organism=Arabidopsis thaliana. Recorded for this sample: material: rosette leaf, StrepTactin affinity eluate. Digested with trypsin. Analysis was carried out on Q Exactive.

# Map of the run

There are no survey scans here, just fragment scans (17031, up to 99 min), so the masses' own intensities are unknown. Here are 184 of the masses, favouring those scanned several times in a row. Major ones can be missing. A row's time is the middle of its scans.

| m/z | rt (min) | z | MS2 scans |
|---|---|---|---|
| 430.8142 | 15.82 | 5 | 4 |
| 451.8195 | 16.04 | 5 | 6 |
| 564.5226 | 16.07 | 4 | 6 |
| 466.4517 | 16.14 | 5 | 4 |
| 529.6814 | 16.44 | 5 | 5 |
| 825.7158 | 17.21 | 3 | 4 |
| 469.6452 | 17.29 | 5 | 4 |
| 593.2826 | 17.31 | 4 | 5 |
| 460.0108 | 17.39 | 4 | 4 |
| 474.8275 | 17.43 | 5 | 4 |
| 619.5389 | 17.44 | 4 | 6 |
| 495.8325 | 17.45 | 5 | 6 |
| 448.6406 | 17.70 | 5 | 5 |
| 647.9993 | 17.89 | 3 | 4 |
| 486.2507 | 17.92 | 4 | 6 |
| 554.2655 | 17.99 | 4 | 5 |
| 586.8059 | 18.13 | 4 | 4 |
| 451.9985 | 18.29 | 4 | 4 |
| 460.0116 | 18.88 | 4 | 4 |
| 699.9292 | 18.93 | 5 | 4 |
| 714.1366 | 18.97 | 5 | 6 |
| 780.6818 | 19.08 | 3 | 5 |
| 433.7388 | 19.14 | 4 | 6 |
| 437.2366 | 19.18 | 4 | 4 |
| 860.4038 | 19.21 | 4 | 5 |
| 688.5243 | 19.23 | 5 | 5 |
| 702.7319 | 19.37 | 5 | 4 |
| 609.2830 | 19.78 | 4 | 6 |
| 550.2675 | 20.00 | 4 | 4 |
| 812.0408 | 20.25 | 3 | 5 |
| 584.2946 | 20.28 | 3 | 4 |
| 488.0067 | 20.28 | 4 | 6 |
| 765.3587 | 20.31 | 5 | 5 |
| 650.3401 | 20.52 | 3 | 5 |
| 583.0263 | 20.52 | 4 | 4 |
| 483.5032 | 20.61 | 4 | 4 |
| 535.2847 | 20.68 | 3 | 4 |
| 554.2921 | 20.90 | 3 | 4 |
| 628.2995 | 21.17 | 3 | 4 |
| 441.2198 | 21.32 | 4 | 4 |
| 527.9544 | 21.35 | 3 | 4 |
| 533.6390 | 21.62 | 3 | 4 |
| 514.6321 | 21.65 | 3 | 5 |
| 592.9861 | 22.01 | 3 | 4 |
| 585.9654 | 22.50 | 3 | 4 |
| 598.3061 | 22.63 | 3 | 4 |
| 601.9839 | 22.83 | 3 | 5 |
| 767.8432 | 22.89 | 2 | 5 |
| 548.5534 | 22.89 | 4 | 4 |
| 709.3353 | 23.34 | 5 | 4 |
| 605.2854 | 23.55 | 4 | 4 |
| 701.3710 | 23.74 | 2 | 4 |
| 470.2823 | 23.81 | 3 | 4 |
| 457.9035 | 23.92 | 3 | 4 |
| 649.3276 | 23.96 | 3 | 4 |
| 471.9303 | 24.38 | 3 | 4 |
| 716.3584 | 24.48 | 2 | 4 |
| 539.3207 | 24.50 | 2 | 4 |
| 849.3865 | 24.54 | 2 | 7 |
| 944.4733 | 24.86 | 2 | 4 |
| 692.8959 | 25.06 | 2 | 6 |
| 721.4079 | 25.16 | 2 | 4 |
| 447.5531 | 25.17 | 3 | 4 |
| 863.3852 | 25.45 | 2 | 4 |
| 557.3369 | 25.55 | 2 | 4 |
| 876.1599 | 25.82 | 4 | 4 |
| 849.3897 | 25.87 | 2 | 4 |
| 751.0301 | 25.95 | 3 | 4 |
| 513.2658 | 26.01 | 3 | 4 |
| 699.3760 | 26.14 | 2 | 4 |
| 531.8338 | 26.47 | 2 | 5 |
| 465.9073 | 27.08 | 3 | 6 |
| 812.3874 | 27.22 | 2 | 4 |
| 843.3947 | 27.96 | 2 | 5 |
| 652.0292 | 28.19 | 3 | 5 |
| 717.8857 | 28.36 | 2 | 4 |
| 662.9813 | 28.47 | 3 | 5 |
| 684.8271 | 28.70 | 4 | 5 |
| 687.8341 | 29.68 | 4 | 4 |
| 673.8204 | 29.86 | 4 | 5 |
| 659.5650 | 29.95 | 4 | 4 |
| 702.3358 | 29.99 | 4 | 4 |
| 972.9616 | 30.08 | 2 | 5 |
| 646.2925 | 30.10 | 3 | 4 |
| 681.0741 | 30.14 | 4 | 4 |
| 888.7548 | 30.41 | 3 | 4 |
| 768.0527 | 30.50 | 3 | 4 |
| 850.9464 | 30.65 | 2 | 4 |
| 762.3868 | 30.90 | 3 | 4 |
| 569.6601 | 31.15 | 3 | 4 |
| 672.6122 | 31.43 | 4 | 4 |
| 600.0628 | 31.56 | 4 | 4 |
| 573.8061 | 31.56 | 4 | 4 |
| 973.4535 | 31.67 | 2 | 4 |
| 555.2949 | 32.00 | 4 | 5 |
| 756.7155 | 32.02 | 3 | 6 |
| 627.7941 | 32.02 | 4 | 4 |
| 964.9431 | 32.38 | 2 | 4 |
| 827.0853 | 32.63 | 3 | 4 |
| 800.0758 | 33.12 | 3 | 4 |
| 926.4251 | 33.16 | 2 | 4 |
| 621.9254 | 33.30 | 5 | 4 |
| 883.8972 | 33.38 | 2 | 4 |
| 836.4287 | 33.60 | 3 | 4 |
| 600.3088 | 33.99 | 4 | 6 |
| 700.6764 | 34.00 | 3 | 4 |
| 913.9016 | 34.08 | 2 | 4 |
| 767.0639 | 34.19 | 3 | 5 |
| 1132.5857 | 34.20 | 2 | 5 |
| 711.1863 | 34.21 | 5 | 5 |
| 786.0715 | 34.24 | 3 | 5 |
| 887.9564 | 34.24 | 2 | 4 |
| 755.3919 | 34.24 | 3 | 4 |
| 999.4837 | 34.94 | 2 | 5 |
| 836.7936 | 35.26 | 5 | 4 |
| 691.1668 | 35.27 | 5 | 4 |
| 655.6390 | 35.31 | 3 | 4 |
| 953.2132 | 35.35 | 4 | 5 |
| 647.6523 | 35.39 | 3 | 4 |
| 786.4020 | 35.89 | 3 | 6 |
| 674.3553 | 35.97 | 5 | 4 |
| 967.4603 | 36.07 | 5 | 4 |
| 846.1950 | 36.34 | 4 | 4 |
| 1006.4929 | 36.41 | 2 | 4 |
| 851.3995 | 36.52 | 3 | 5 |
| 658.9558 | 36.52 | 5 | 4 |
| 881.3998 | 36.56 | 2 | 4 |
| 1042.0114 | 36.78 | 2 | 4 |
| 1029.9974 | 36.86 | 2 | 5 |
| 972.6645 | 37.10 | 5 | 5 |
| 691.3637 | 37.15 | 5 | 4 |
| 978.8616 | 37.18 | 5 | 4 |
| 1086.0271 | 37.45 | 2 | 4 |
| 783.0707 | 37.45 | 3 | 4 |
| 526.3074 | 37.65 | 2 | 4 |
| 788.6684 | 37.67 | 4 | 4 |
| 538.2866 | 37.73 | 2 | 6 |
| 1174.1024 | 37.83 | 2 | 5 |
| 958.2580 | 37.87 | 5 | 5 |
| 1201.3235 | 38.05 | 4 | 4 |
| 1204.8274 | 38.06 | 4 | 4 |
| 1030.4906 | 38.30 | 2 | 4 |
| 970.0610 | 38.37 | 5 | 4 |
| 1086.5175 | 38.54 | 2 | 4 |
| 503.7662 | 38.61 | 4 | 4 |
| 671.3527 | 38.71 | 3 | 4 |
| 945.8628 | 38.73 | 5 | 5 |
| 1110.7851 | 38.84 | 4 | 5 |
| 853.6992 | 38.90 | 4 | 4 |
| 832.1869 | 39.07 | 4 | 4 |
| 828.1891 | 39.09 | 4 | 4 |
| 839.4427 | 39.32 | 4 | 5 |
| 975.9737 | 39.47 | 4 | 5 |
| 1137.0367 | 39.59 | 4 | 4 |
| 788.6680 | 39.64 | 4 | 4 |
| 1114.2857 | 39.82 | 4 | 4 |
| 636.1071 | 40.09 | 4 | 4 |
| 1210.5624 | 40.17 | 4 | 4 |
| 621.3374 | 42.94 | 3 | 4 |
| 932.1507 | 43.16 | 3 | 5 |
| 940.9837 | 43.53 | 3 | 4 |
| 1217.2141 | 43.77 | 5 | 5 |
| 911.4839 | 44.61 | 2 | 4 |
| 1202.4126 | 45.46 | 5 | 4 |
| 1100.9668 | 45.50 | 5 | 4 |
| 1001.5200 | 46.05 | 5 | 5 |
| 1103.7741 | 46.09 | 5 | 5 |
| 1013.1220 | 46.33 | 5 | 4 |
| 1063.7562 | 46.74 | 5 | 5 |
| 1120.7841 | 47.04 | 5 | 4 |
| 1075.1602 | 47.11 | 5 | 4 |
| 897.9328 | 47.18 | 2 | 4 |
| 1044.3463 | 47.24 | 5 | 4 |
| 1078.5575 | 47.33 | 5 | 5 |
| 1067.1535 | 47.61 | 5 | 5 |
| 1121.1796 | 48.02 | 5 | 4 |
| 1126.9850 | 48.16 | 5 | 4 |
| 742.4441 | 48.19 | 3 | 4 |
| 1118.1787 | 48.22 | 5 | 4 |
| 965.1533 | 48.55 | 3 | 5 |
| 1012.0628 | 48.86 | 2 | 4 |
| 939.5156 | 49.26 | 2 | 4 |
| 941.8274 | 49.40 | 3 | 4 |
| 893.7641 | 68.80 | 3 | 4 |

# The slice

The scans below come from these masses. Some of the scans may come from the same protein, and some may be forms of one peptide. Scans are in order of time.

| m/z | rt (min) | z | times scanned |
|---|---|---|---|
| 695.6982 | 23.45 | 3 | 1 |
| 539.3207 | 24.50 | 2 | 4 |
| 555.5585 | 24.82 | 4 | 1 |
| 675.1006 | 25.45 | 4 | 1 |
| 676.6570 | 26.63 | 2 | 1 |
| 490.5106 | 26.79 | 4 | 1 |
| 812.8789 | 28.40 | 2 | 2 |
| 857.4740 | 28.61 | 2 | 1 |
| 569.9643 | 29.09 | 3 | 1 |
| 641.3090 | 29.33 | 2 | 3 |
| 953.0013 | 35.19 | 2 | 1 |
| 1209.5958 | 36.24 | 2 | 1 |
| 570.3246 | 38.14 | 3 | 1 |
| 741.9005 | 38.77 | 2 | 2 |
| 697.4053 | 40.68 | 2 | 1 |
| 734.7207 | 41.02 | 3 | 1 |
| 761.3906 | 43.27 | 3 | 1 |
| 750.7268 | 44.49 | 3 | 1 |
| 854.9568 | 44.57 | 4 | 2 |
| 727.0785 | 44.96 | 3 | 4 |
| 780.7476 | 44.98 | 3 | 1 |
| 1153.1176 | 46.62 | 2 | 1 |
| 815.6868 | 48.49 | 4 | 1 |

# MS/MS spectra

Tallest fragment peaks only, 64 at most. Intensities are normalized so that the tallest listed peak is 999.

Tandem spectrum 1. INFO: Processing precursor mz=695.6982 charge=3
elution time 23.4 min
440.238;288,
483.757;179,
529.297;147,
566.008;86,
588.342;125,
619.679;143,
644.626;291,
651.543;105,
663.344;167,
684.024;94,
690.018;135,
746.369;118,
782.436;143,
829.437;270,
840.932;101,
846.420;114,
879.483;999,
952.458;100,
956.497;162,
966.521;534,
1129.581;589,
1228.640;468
Fragment matches: 588.342 = y5, 782.436 = y7, 879.483 = y8, 440.238 = y8 2+, 966.521 = y9, 483.757 = y9 2+, 1129.581 = y10, 1228.640 = y11, 829.437 = y15 2+, 956.497 = b9, 690.018 = parent-NH3 3+
Peptide: NDVVSKDVVYSPGHNLSVR
P(correct): 90%
Protein: Probable carboxylesterase 4, mitochondrial (CXE4, Q9FX93)

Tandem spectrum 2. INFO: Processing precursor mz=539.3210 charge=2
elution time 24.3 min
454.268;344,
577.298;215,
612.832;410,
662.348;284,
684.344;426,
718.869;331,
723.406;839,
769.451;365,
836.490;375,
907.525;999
Fragment matches: 723.406 = y6, 836.490 = y7, 907.525 = y8, 454.268 = y8 2+
Peptide: AVAIVSKFDK
P(correct): 90%
Protein: Probable pectinesterase/pectinesterase inhibitor 32 (PME32, Q9LXK7)

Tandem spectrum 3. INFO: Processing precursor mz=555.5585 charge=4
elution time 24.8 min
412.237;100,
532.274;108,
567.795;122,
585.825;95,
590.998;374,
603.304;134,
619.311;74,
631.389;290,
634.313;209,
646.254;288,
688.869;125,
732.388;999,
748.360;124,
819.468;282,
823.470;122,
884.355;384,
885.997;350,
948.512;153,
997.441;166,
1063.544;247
Fragment matches: 631.389 = y6, 819.468 = y8, 948.512 = y9, 1063.544 = y10, 532.274 = y10 2+, 567.795 = y11 2+, 885.997 = y18 2+, 590.998 = y18 3+, 603.304 = b6
Peptide: YIATPGKGILAADESTGTIGKR
P(correct): 90%
Protein: Fructose-bisphosphate aldolase 5, cytosolic (FBA5, O65581)

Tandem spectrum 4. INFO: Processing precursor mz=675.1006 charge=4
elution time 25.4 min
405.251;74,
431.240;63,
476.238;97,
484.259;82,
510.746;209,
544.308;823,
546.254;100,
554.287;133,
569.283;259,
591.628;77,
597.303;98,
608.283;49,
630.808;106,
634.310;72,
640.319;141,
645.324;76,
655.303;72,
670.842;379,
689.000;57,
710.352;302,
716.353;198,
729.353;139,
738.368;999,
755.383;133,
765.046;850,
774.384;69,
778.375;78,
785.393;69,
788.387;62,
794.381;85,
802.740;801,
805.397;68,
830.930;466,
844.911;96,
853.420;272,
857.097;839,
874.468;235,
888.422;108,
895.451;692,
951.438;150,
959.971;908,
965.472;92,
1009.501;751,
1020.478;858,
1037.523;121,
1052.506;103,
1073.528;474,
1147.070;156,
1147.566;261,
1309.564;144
Fragment matches: 874.468 = y8, 544.308 = y10 2+, 645.324 = y12 2+, 738.368 = y14 2+, 830.930 = y16 2+, 554.287 = y16 3+, 895.451 = y17 2+, 597.303 = y17 3+, 959.971 = y18 2+, 640.319 = y18 3+, 1009.501 = y19 2+, 1073.528 = y20 2+, 1147.070 = y21 2+, 765.046 = y21 3+, 802.740 = y22 3+, 857.097 = y23 3+, 405.251 = b3, 1037.523 = b8, 729.353 = y14-H2O 2+, 951.438 = y18-NH3 2+, 670.842 = parent-NH3 4+, 1147.566 = y21 2+ 13C
Peptide: KYIFQVEEGKEGSDGRPSVGPVYR
P(correct): 99%
Protein: Long chain acyl-CoA synthetase 4 (LACS4, Q9T0A0)

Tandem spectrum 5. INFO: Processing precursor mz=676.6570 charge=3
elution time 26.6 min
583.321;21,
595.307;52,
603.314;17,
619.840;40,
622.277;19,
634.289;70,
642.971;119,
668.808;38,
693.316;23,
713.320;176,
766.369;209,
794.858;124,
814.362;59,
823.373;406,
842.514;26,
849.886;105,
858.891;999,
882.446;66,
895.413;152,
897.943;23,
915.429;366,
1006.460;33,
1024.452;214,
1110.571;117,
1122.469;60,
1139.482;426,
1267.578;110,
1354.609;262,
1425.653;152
Fragment matches: 595.307 = y4, 766.369 = y6, 895.413 = y7, 1024.452 = y8, 1139.482 = y9, 1267.578 = y10, 634.289 = y10 2+, 1354.609 = y11, 1425.653 = y12, 713.320 = y12 2+, 794.858 = y13 2+, 823.373 = y14 2+, 858.891 = y15 2+, 915.429 = y16 2+, 642.971 = y17 3+, 603.314 = b6, 1006.460 = y8-H2O, 1122.469 = y9-NH3, 668.808 = y11-H2O 2+, 814.362 = y14-H2O 2+, 849.886 = y15-H2O 2+
Peptide: TPIAGYASKDEEGNC[Carbamidomethyl]IFR
P(correct): 99%
Protein: Porphobilinogen deaminase, chloroplastic (HEMC, Q43316)

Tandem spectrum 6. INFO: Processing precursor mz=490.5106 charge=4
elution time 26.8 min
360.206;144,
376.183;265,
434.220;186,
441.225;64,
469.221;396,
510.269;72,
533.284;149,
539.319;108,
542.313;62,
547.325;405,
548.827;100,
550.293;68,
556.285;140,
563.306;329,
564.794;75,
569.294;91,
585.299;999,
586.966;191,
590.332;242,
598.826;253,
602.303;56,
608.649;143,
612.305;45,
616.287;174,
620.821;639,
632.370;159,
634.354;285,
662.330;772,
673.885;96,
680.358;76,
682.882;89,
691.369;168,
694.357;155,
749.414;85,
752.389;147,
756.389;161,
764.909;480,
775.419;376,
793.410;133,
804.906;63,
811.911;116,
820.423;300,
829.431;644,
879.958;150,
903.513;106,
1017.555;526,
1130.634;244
Fragment matches: 434.220 = y3, 662.330 = y5, 775.419 = y6, 903.513 = y7, 1017.555 = y8, 1130.634 = y9, 634.354 = y10 2+, 691.369 = y11 2+, 764.909 = y12 2+, 510.269 = y12 3+, 829.431 = y13 2+, 879.958 = y14 2+, 586.966 = y14 3+, 756.389 = y12-NH3 2+, 820.423 = y13-H2O 2+
Peptide: VTTEFNHINKLDLVC[Carbamidomethyl]R
P(correct): 99%
Protein: Phytochrome-associated serine/threonine-protein phosphatase 3 (FYPP3, Q9LHE7)

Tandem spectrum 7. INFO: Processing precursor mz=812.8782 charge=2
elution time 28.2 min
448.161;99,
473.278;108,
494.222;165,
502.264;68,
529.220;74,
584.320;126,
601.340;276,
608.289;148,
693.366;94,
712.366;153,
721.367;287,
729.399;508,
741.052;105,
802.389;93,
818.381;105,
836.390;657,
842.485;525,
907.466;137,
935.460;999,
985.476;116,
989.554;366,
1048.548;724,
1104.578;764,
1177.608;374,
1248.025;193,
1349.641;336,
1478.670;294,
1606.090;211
Fragment matches: 473.278 = y4, 601.340 = y5, 729.399 = y6, 842.485 = y7, 989.554 = y8, 1104.578 = y9, 584.320 = y5-NH3, 712.366 = y6-NH3
Peptide: GGEEM[Oxidation]DFLQQQGIR via the M+1 peak
P(correct): 90%
Protein: S-adenosyl-L-methionine-dependent uroporphyrinogen III methyltransferase, chloroplastic (UPM1, Q42606)

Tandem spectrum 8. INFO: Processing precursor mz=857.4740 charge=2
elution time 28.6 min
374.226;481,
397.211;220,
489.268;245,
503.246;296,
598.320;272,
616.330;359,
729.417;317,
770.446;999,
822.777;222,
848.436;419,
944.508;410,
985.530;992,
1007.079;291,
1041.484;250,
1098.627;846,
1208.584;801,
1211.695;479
Fragment matches: 489.268 = y5, 770.446 = y8, 985.530 = y10, 1098.627 = y11, 1211.695 = y12, 503.246 = b5, 616.330 = b6, 729.417 = b7, 944.508 = b9, 598.320 = b6-H2O, 397.211 = internal-PLAD
Peptide: TTGDKILSQPLADIGGK
P(correct): 90%
Protein: Porphobilinogen deaminase, chloroplastic (HEMC, Q43316)

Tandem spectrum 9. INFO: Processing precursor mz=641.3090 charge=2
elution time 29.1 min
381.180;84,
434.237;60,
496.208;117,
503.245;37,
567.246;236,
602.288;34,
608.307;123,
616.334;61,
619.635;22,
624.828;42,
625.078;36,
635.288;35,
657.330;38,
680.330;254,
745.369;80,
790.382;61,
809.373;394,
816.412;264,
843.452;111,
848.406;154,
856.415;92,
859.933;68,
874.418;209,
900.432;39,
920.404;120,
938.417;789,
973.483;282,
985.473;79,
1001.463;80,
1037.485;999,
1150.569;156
Fragment matches: 381.180 = y3, 496.208 = y4, 567.246 = y5, 680.330 = y6, 809.373 = y7, 938.417 = y8, 1037.485 = y9, 1150.569 = y10, 602.288 = b5, 503.245 = y5-CH4SO, 616.334 = y6-CH4SO, 874.418 = y8-CH4SO, 920.404 = y8-H2O, 973.483 = y9-CH4SO
Peptide: MLVEELADM[Oxidation]SK
P(correct): 99%
Protein: Uncharacterized protein (C24_LOCUS20762, A0A5S9Y0X2)

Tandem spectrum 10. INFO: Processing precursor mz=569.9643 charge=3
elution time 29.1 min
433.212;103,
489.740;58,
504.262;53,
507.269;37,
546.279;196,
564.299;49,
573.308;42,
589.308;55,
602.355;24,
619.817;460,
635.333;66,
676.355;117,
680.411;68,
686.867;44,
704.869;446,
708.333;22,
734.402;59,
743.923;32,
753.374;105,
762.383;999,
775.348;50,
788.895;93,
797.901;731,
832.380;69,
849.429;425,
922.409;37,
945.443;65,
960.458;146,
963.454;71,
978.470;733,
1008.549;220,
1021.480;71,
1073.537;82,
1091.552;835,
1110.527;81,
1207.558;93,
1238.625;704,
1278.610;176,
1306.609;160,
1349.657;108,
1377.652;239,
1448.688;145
Fragment matches: 602.355 = y5, 849.429 = y7, 978.470 = y8, 489.740 = y8 2+, 1091.552 = y9, 546.279 = y9 2+, 1238.625 = y10, 619.817 = y10 2+, 676.355 = y11 2+, 704.869 = y12 2+, 797.901 = y14 2+, 960.458 = y8-H2O, 1073.537 = y9-H2O, 753.374 = y13-H2O 2+, 788.895 = y14-H2O 2+, 433.212 = internal-DGLF
Peptide: LADGLFLESC[Carbamidomethyl]REVAK
P(correct): 98%
Protein: Isocitrate dehydrogenase [NAD] regulatory subunit 1, mitochondrial (IDH1, Q8LFC0) (or a close relative)

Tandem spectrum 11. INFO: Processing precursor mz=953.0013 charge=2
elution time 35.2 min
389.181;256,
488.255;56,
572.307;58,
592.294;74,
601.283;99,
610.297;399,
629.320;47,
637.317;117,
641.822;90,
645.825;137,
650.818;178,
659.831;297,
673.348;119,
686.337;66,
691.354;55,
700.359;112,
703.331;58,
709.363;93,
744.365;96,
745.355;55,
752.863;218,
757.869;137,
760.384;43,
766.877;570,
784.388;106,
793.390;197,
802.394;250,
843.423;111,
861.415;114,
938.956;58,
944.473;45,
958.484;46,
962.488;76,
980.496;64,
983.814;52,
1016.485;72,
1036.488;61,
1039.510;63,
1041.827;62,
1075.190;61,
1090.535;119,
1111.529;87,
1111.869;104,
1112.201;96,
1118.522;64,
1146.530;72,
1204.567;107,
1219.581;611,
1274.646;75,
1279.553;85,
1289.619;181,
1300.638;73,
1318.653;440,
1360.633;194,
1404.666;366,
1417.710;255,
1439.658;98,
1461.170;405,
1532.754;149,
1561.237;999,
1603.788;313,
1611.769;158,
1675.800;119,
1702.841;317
Fragment matches: 572.307 = b6, 673.348 = b7, 760.384 = b8, 861.415 = b9, 962.488 = b10, 1090.535 = b11, 1219.581 = b12, 610.297 = b12 2+, 1318.653 = b13, 659.831 = b13 2+, 1417.710 = b14, 709.363 = b14 2+, 1532.754 = b15, 766.877 = b15 2+, 1603.788 = b16, 802.394 = b16 2+, 1702.841 = b17, 843.423 = b9-H2O, 601.283 = b12-H2O 2+, 1300.638 = b13-H2O, 650.818 = b13-H2O 2+, 700.359 = b14-H2O 2+, 757.869 = b15-H2O 2+, 793.390 = b16-H2O 2+, 944.473 = parent-NH3 2+
Peptide: TKDLGGTSTTQEVVDAVIA
P(correct): 99%
Protein: Isocitrate dehydrogenase [NAD] regulatory subunit 1, mitochondrial (IDH1, Q8LFC0)

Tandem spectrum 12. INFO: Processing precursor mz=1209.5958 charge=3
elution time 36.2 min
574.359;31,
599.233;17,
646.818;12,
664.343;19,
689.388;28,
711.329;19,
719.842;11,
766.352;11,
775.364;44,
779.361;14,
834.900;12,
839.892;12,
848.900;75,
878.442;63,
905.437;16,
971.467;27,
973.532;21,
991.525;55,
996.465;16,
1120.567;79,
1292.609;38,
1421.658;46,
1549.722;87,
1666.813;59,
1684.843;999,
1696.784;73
Fragment matches: no ion series assigned
Peptide: unassigned

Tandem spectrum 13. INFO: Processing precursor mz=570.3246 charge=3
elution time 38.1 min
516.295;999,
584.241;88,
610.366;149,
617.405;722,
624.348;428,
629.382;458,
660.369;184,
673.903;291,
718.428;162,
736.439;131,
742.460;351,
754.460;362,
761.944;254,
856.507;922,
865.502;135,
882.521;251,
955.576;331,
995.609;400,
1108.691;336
Fragment matches: 617.405 = y5, 754.460 = y6, 882.521 = y7, 995.609 = y8, 1108.691 = y9, 718.428 = y12 2+, 761.944 = y13 2+, 865.502 = y7-NH3, 610.366 = y10-NH3 2+
Peptide: WSAQQLLQHPFILK
P(correct): 99%
Protein: Mitogen-activated protein kinase kinase 5 (MKK5, Q8RXG3)
Probable second peptide in the scan: LAVNLIPFPR/2 at m/z 570.35, with 516.295 = y4, 629.382 = y5, 742.460 = y6, 856.507 = y7, 955.576 = y8

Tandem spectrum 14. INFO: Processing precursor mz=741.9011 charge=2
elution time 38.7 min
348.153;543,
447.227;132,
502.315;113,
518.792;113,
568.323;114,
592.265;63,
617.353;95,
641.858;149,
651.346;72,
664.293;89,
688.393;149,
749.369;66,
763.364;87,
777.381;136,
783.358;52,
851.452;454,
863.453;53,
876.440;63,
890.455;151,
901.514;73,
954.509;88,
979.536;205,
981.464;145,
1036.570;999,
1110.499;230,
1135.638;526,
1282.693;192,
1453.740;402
Fragment matches: 502.315 = y4, 617.353 = y5, 688.393 = y6, 851.452 = y7, 979.536 = y8, 1036.570 = y9, 518.792 = y9 2+, 1135.638 = y10, 568.323 = y10 2+, 1282.693 = y11, 641.858 = y11 2+, 348.153 = b3, 447.227 = b4, 981.464 = b9, 1110.499 = b10, 777.381 = b7-H2O
Peptide: [Acetyl]-SAFVGKYADELIK
P(correct): 99%
Protein: Fructose-bisphosphate aldolase 5, cytosolic (FBA5, O65581)

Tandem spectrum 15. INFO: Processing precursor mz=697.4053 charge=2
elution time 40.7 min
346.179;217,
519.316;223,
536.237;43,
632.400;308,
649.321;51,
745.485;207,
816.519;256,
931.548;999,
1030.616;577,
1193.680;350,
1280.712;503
Fragment matches: 519.316 = y5, 632.400 = y6, 745.485 = y7, 816.519 = y8, 931.548 = y9, 1030.616 = y10, 1193.680 = y11, 1280.712 = y12, 649.321 = b6, 346.179 = b3-H2O
Peptide: ISYVDAILGTTLK
P(correct): 99%
Protein: Uncharacterized protein (C24_LOCUS20762, A0A5S9Y0X2)

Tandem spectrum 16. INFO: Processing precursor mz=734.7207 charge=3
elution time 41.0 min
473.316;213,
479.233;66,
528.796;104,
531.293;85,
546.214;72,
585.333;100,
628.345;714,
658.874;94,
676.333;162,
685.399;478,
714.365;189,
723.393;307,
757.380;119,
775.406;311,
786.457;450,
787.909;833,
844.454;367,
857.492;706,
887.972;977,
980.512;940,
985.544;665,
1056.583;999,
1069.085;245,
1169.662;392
Fragment matches: 473.316 = y4, 685.399 = y6, 786.457 = y7, 857.492 = y8, 985.544 = y9, 1056.583 = y10, 528.796 = y10 2+, 1169.662 = y11, 585.333 = y11 2+, 658.874 = y12 2+, 723.393 = y13 2+, 787.909 = y14 2+, 844.454 = y15 2+, 887.972 = y16 2+, 980.512 = y18 2+, 757.380 = b7
Peptide: EIGQSLEEFLAQATPDKGLR
P(correct): 99%
Protein: Sedoheptulose-1,7-bisphosphatase, chloroplastic (At3g55800, P46283)

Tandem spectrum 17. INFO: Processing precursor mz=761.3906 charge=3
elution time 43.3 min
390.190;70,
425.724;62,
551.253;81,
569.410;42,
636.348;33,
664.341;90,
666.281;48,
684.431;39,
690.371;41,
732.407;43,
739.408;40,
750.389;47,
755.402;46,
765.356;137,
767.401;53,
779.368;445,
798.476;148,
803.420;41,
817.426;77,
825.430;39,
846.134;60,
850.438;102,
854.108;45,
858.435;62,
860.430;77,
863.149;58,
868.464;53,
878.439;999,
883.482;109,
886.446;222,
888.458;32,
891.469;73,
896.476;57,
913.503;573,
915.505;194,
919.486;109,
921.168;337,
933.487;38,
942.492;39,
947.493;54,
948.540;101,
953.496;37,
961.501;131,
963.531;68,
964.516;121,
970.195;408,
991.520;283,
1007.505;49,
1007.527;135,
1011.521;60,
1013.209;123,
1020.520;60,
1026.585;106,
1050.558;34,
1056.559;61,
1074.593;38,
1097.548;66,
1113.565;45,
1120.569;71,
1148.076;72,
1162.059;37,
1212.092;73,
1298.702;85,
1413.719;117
Fragment matches: no ion series assigned
Peptide: not identified

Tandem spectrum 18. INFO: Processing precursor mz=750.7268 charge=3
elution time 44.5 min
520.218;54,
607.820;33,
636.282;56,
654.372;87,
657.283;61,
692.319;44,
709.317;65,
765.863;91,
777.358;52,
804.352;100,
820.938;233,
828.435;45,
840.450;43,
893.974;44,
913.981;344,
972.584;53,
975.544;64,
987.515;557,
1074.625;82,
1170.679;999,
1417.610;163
Fragment matches: 972.584 = y9, 1170.679 = y11, 654.372 = y12 2+, 820.938 = y15 2+, 913.981 = y16 2+, 987.515 = y17 2+, 520.218 = internal-FWDA
Peptide: YLFWDAFHPTETANILLAK
P(correct): 90%
Protein: GDSL esterase/lipase At1g33811 (At1g33811, Q8L5Z1)

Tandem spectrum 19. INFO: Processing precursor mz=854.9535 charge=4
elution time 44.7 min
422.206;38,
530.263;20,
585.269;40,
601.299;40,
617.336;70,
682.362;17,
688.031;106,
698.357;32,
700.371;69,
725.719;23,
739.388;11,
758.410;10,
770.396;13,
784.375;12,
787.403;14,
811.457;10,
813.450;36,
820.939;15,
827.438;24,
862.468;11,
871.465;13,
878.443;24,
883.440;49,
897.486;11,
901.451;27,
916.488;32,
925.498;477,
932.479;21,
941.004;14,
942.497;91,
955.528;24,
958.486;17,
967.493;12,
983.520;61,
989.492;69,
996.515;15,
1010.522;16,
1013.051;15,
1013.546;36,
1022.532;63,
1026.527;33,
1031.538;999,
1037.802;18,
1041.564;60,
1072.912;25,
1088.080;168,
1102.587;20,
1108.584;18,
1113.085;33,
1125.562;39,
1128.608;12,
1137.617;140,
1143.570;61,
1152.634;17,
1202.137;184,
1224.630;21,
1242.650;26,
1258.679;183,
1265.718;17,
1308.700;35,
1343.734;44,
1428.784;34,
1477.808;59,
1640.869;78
Fragment matches: 422.206 = y3, 585.269 = y4, 698.357 = y5, 1026.527 = y8, 827.438 = y13 2+, 617.336 = y15 3+, 1031.538 = y17 2+, 688.031 = y17 3+, 1088.080 = y18 2+, 725.719 = y18 3+, 1137.617 = y19 2+, 1202.137 = y20 2+, 1258.679 = y21 2+, 1343.734 = y23 2+, 901.451 = b10, 1143.570 = b12, 1242.650 = b13, 916.488 = y15-H2O 2+, 1022.532 = y17-H2O 2+, 1128.608 = y19-H2O 2+, 883.440 = b10-H2O, 996.515 = b11-H2O, 1125.562 = b12-H2O, 1224.630 = b13-H2O, 530.263 = internal-PGDLF, 601.299 = internal-PGDLFA
Peptide: GGSPGDLFAVIEVIPDPVLKRDDTNILYTC[Propionamide]K
P(correct): 40%
Alternative assignments: none of these (60%)
Protein: Uncharacterized protein (C24_LOCUS20762, A0A5S9Y0X2), if the peptide is right

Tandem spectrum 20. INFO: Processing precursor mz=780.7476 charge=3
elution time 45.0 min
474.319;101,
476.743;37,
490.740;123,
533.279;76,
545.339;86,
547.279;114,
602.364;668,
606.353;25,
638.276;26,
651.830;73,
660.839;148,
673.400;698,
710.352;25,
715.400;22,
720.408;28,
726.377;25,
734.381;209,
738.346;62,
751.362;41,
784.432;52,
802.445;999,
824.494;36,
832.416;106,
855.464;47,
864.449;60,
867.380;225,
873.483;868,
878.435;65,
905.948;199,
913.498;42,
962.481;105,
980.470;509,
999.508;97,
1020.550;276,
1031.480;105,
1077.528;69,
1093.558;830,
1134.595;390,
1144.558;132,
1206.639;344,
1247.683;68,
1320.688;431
Fragment matches: 545.339 = y5, 602.364 = y6, 673.400 = y7, 802.445 = y8, 873.483 = y9, 1020.550 = y10, 1134.595 = y11, 1247.683 = y12, 738.346 = b6, 867.380 = b7, 980.470 = b8, 490.740 = b8 2+, 1093.558 = b9, 547.279 = b9 2+, 1206.639 = b10, 1320.688 = b11, 660.839 = b11 2+, 734.381 = b12 2+, 784.432 = y8-H2O, 855.464 = y9-H2O, 710.352 = a6
Peptide: TQEEIHELLLNFAEAGATVVR
P(correct): 99%
Protein: S-adenosyl-L-methionine-dependent uroporphyrinogen III methyltransferase, chloroplastic (UPM1, Q42606)

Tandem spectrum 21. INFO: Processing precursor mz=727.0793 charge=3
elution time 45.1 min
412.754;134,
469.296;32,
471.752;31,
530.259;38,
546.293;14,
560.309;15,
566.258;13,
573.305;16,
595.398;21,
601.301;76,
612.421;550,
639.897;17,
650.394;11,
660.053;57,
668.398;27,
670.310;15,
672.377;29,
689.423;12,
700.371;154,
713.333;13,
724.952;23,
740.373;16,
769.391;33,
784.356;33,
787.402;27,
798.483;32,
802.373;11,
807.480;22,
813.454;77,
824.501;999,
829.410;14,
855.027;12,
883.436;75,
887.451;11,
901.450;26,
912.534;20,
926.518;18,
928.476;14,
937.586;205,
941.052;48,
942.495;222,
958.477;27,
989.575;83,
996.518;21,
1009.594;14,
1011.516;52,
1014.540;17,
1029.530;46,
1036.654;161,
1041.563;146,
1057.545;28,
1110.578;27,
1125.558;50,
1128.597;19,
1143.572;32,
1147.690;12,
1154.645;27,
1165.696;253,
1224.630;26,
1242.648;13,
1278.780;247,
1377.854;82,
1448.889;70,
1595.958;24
Fragment matches: 612.421 = y5, 824.501 = y7, 412.754 = y7 2+, 937.586 = y8, 469.296 = y8 2+, 1036.654 = y9, 1165.696 = y10, 1278.780 = y11, 639.897 = y11 2+, 1377.854 = y12, 689.423 = y12 2+, 1448.889 = y13, 724.952 = y13 2+, 1595.958 = y14, 798.483 = y14 2+, 855.027 = y15 2+, 912.534 = y16 2+, 941.052 = y17 2+, 989.575 = y18 2+, 660.053 = y18 3+, 802.373 = b9, 901.450 = b10, 1143.572 = b12, 1242.648 = b13, 595.398 = y5-NH3, 807.480 = y7-NH3, 1147.690 = y10-H2O, 566.258 = b7-H2O, 713.333 = b8-H2O, 883.436 = b10-H2O, 996.518 = b11-H2O, 1125.558 = b12-H2O, 1224.630 = b13-H2O, 530.259 = internal-PGDLF, 601.301 = internal-PGDLFA
Peptide: GGSPGDLFAVIEVIPDPVLKR
P(correct): 99%
Protein: Uncharacterized protein (C24_LOCUS20762, A0A5S9Y0X2)

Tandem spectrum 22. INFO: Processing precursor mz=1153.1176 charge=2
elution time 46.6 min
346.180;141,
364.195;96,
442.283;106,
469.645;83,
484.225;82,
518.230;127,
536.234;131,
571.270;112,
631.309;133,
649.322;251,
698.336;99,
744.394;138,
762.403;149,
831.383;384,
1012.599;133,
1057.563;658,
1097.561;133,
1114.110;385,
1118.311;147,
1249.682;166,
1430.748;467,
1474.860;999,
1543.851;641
Relative to scan 15, this peptide measures about 911.42 Da heavier. The peaks in common include scan 15's b6. Shifted by that mass: scan 15's y5 to 1430.748 (y14 here), y6 to 1543.851 (y15 here).
Fragment matches: 831.383 = y8, 1430.748 = y14, 1543.851 = y15, 364.195 = b3, 649.322 = b6, 762.403 = b7, 1474.860 = b14, 346.180 = b3-H2O, 631.309 = b6-H2O, 744.394 = b7-H2O
Peptide: ISYVDAILGTTLKVPTVDGEVD
P(correct): 60%
Alternative assignments: none of these (40%)
Protein: Uncharacterized protein (C24_LOCUS20762, A0A5S9Y0X2), if the peptide is right

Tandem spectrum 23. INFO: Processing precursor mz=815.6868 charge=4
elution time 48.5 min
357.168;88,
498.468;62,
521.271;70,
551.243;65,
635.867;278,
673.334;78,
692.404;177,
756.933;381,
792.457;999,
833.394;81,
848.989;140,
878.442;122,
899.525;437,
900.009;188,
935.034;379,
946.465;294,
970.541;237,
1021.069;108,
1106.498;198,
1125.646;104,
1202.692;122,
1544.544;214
Fragment matches: 635.867 = y13 2+, 692.404 = y14 2+, 756.933 = y15 2+, 792.457 = y16 2+, 848.989 = y17 2+, 899.525 = y18 2+, 935.034 = y19 2+, 970.541 = y20 2+, 1021.069 = y21 2+, 833.394 = b7, 946.465 = b8, 1106.498 = b9
Peptide: EDVRDAFIC[Carbamidomethyl]LTAATLAELPAGSVVGTASLRR
P(correct): 90%
Protein: Porphobilinogen deaminase, chloroplastic (HEMC, Q43316)

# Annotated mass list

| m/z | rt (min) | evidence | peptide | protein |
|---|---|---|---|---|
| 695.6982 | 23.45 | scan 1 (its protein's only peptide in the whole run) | NDVVSKDVVYSPGHNLSVR | CXE4 (rests on one peptide) |
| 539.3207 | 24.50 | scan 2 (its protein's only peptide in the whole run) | AVAIVSKFDK | PME32 (rests on one peptide) |
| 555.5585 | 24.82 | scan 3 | YIATPGKGILAADESTGTIGKR | FBA5 |
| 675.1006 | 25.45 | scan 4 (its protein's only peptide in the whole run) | KYIFQVEEGKEGSDGRPSVGPVYR | LACS4 (rests on one peptide) |
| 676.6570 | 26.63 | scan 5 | TPIAGYASKDEEGNC[Carbamidomethyl]IFR | HEMC |
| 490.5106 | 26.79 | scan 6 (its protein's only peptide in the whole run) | VTTEFNHINKLDLVC[Carbamidomethyl]R | FYPP3 (rests on one peptide) |
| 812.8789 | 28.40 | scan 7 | GGEEM[Oxidation]DFLQQQGIR via the M+1 peak | UPM1 |
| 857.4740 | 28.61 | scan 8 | TTGDKILSQPLADIGGK | HEMC |
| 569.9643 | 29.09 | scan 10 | LADGLFLESC[Carbamidomethyl]REVAK | IDH1 (or a close relative) |
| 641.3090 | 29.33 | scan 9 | MLVEELADM[Oxidation]SK | Uncharacterized protein (A0A5S9Y0X2) |
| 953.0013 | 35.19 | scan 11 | TKDLGGTSTTQEVVDAVIA | IDH1 |
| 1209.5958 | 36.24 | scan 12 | unknown | - |
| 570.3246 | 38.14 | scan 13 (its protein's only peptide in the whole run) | WSAQQLLQHPFILK | MKK5 (rests on one peptide) |
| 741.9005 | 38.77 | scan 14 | [Acetyl]-SAFVGKYADELIK | FBA5 |
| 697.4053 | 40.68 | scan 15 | ISYVDAILGTTLK | Uncharacterized protein (A0A5S9Y0X2) |
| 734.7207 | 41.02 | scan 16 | EIGQSLEEFLAQATPDKGLR | At3g55800 |
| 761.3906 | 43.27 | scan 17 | unknown | - |
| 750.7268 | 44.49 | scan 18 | YLFWDAFHPTETANILLAK | At1g33811 |
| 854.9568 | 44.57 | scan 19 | GGSPGDLFAVIEVIPDPVLKRDDTNILYTC[Propionamide]K (only a guess) | Uncharacterized protein (A0A5S9Y0X2), if the peptide is right |
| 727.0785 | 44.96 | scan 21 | GGSPGDLFAVIEVIPDPVLKR | Uncharacterized protein (A0A5S9Y0X2) |
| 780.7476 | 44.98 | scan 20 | TQEEIHELLLNFAEAGATVVR | UPM1 |
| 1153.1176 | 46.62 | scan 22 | ISYVDAILGTTLKVPTVDGEVD (uncertain) | Uncharacterized protein (A0A5S9Y0X2), if the peptide is right |
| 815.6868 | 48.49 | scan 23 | EDVRDAFIC[Carbamidomethyl]LTAATLAELPAGSVVGTASLRR | HEMC |

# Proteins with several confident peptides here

- Scans 3 and 14: 2 peptides of Fructose-bisphosphate aldolase 5, cytosolic (FBA5, O65581). These scans cover residues 2-14 and 18-39 of its 358 residues.
- Scans 5, 8 and 23: 3 peptides of Porphobilinogen deaminase, chloroplastic (HEMC, Q43316). These scans cover residues 116-132, 175-205 and 318-335 of its 382 residues.
- Scans 7 and 20: 2 peptides of S-adenosyl-L-methionine-dependent uroporphyrinogen III methyltransferase, chloroplastic (UPM1, Q42606). These scans cover residues 177-197 and 209-222 of its 369 residues.
- Scans 9, 15 and 21: 3 peptides of Uncharacterized protein (C24_LOCUS20762, A0A5S9Y0X2). These scans cover residues 346-366, 377-389 and 448-458 of its 466 residues. Scans 19 and 22 may belong here too.
- Scans 10 and 11: 2 peptides of Isocitrate dehydrogenase [NAD] regulatory subunit 1, mitochondrial (IDH1, Q8LFC0). These scans cover residues 207-221 and 346-364 of its 367 residues. 1 of the peptides could also come from a close relative.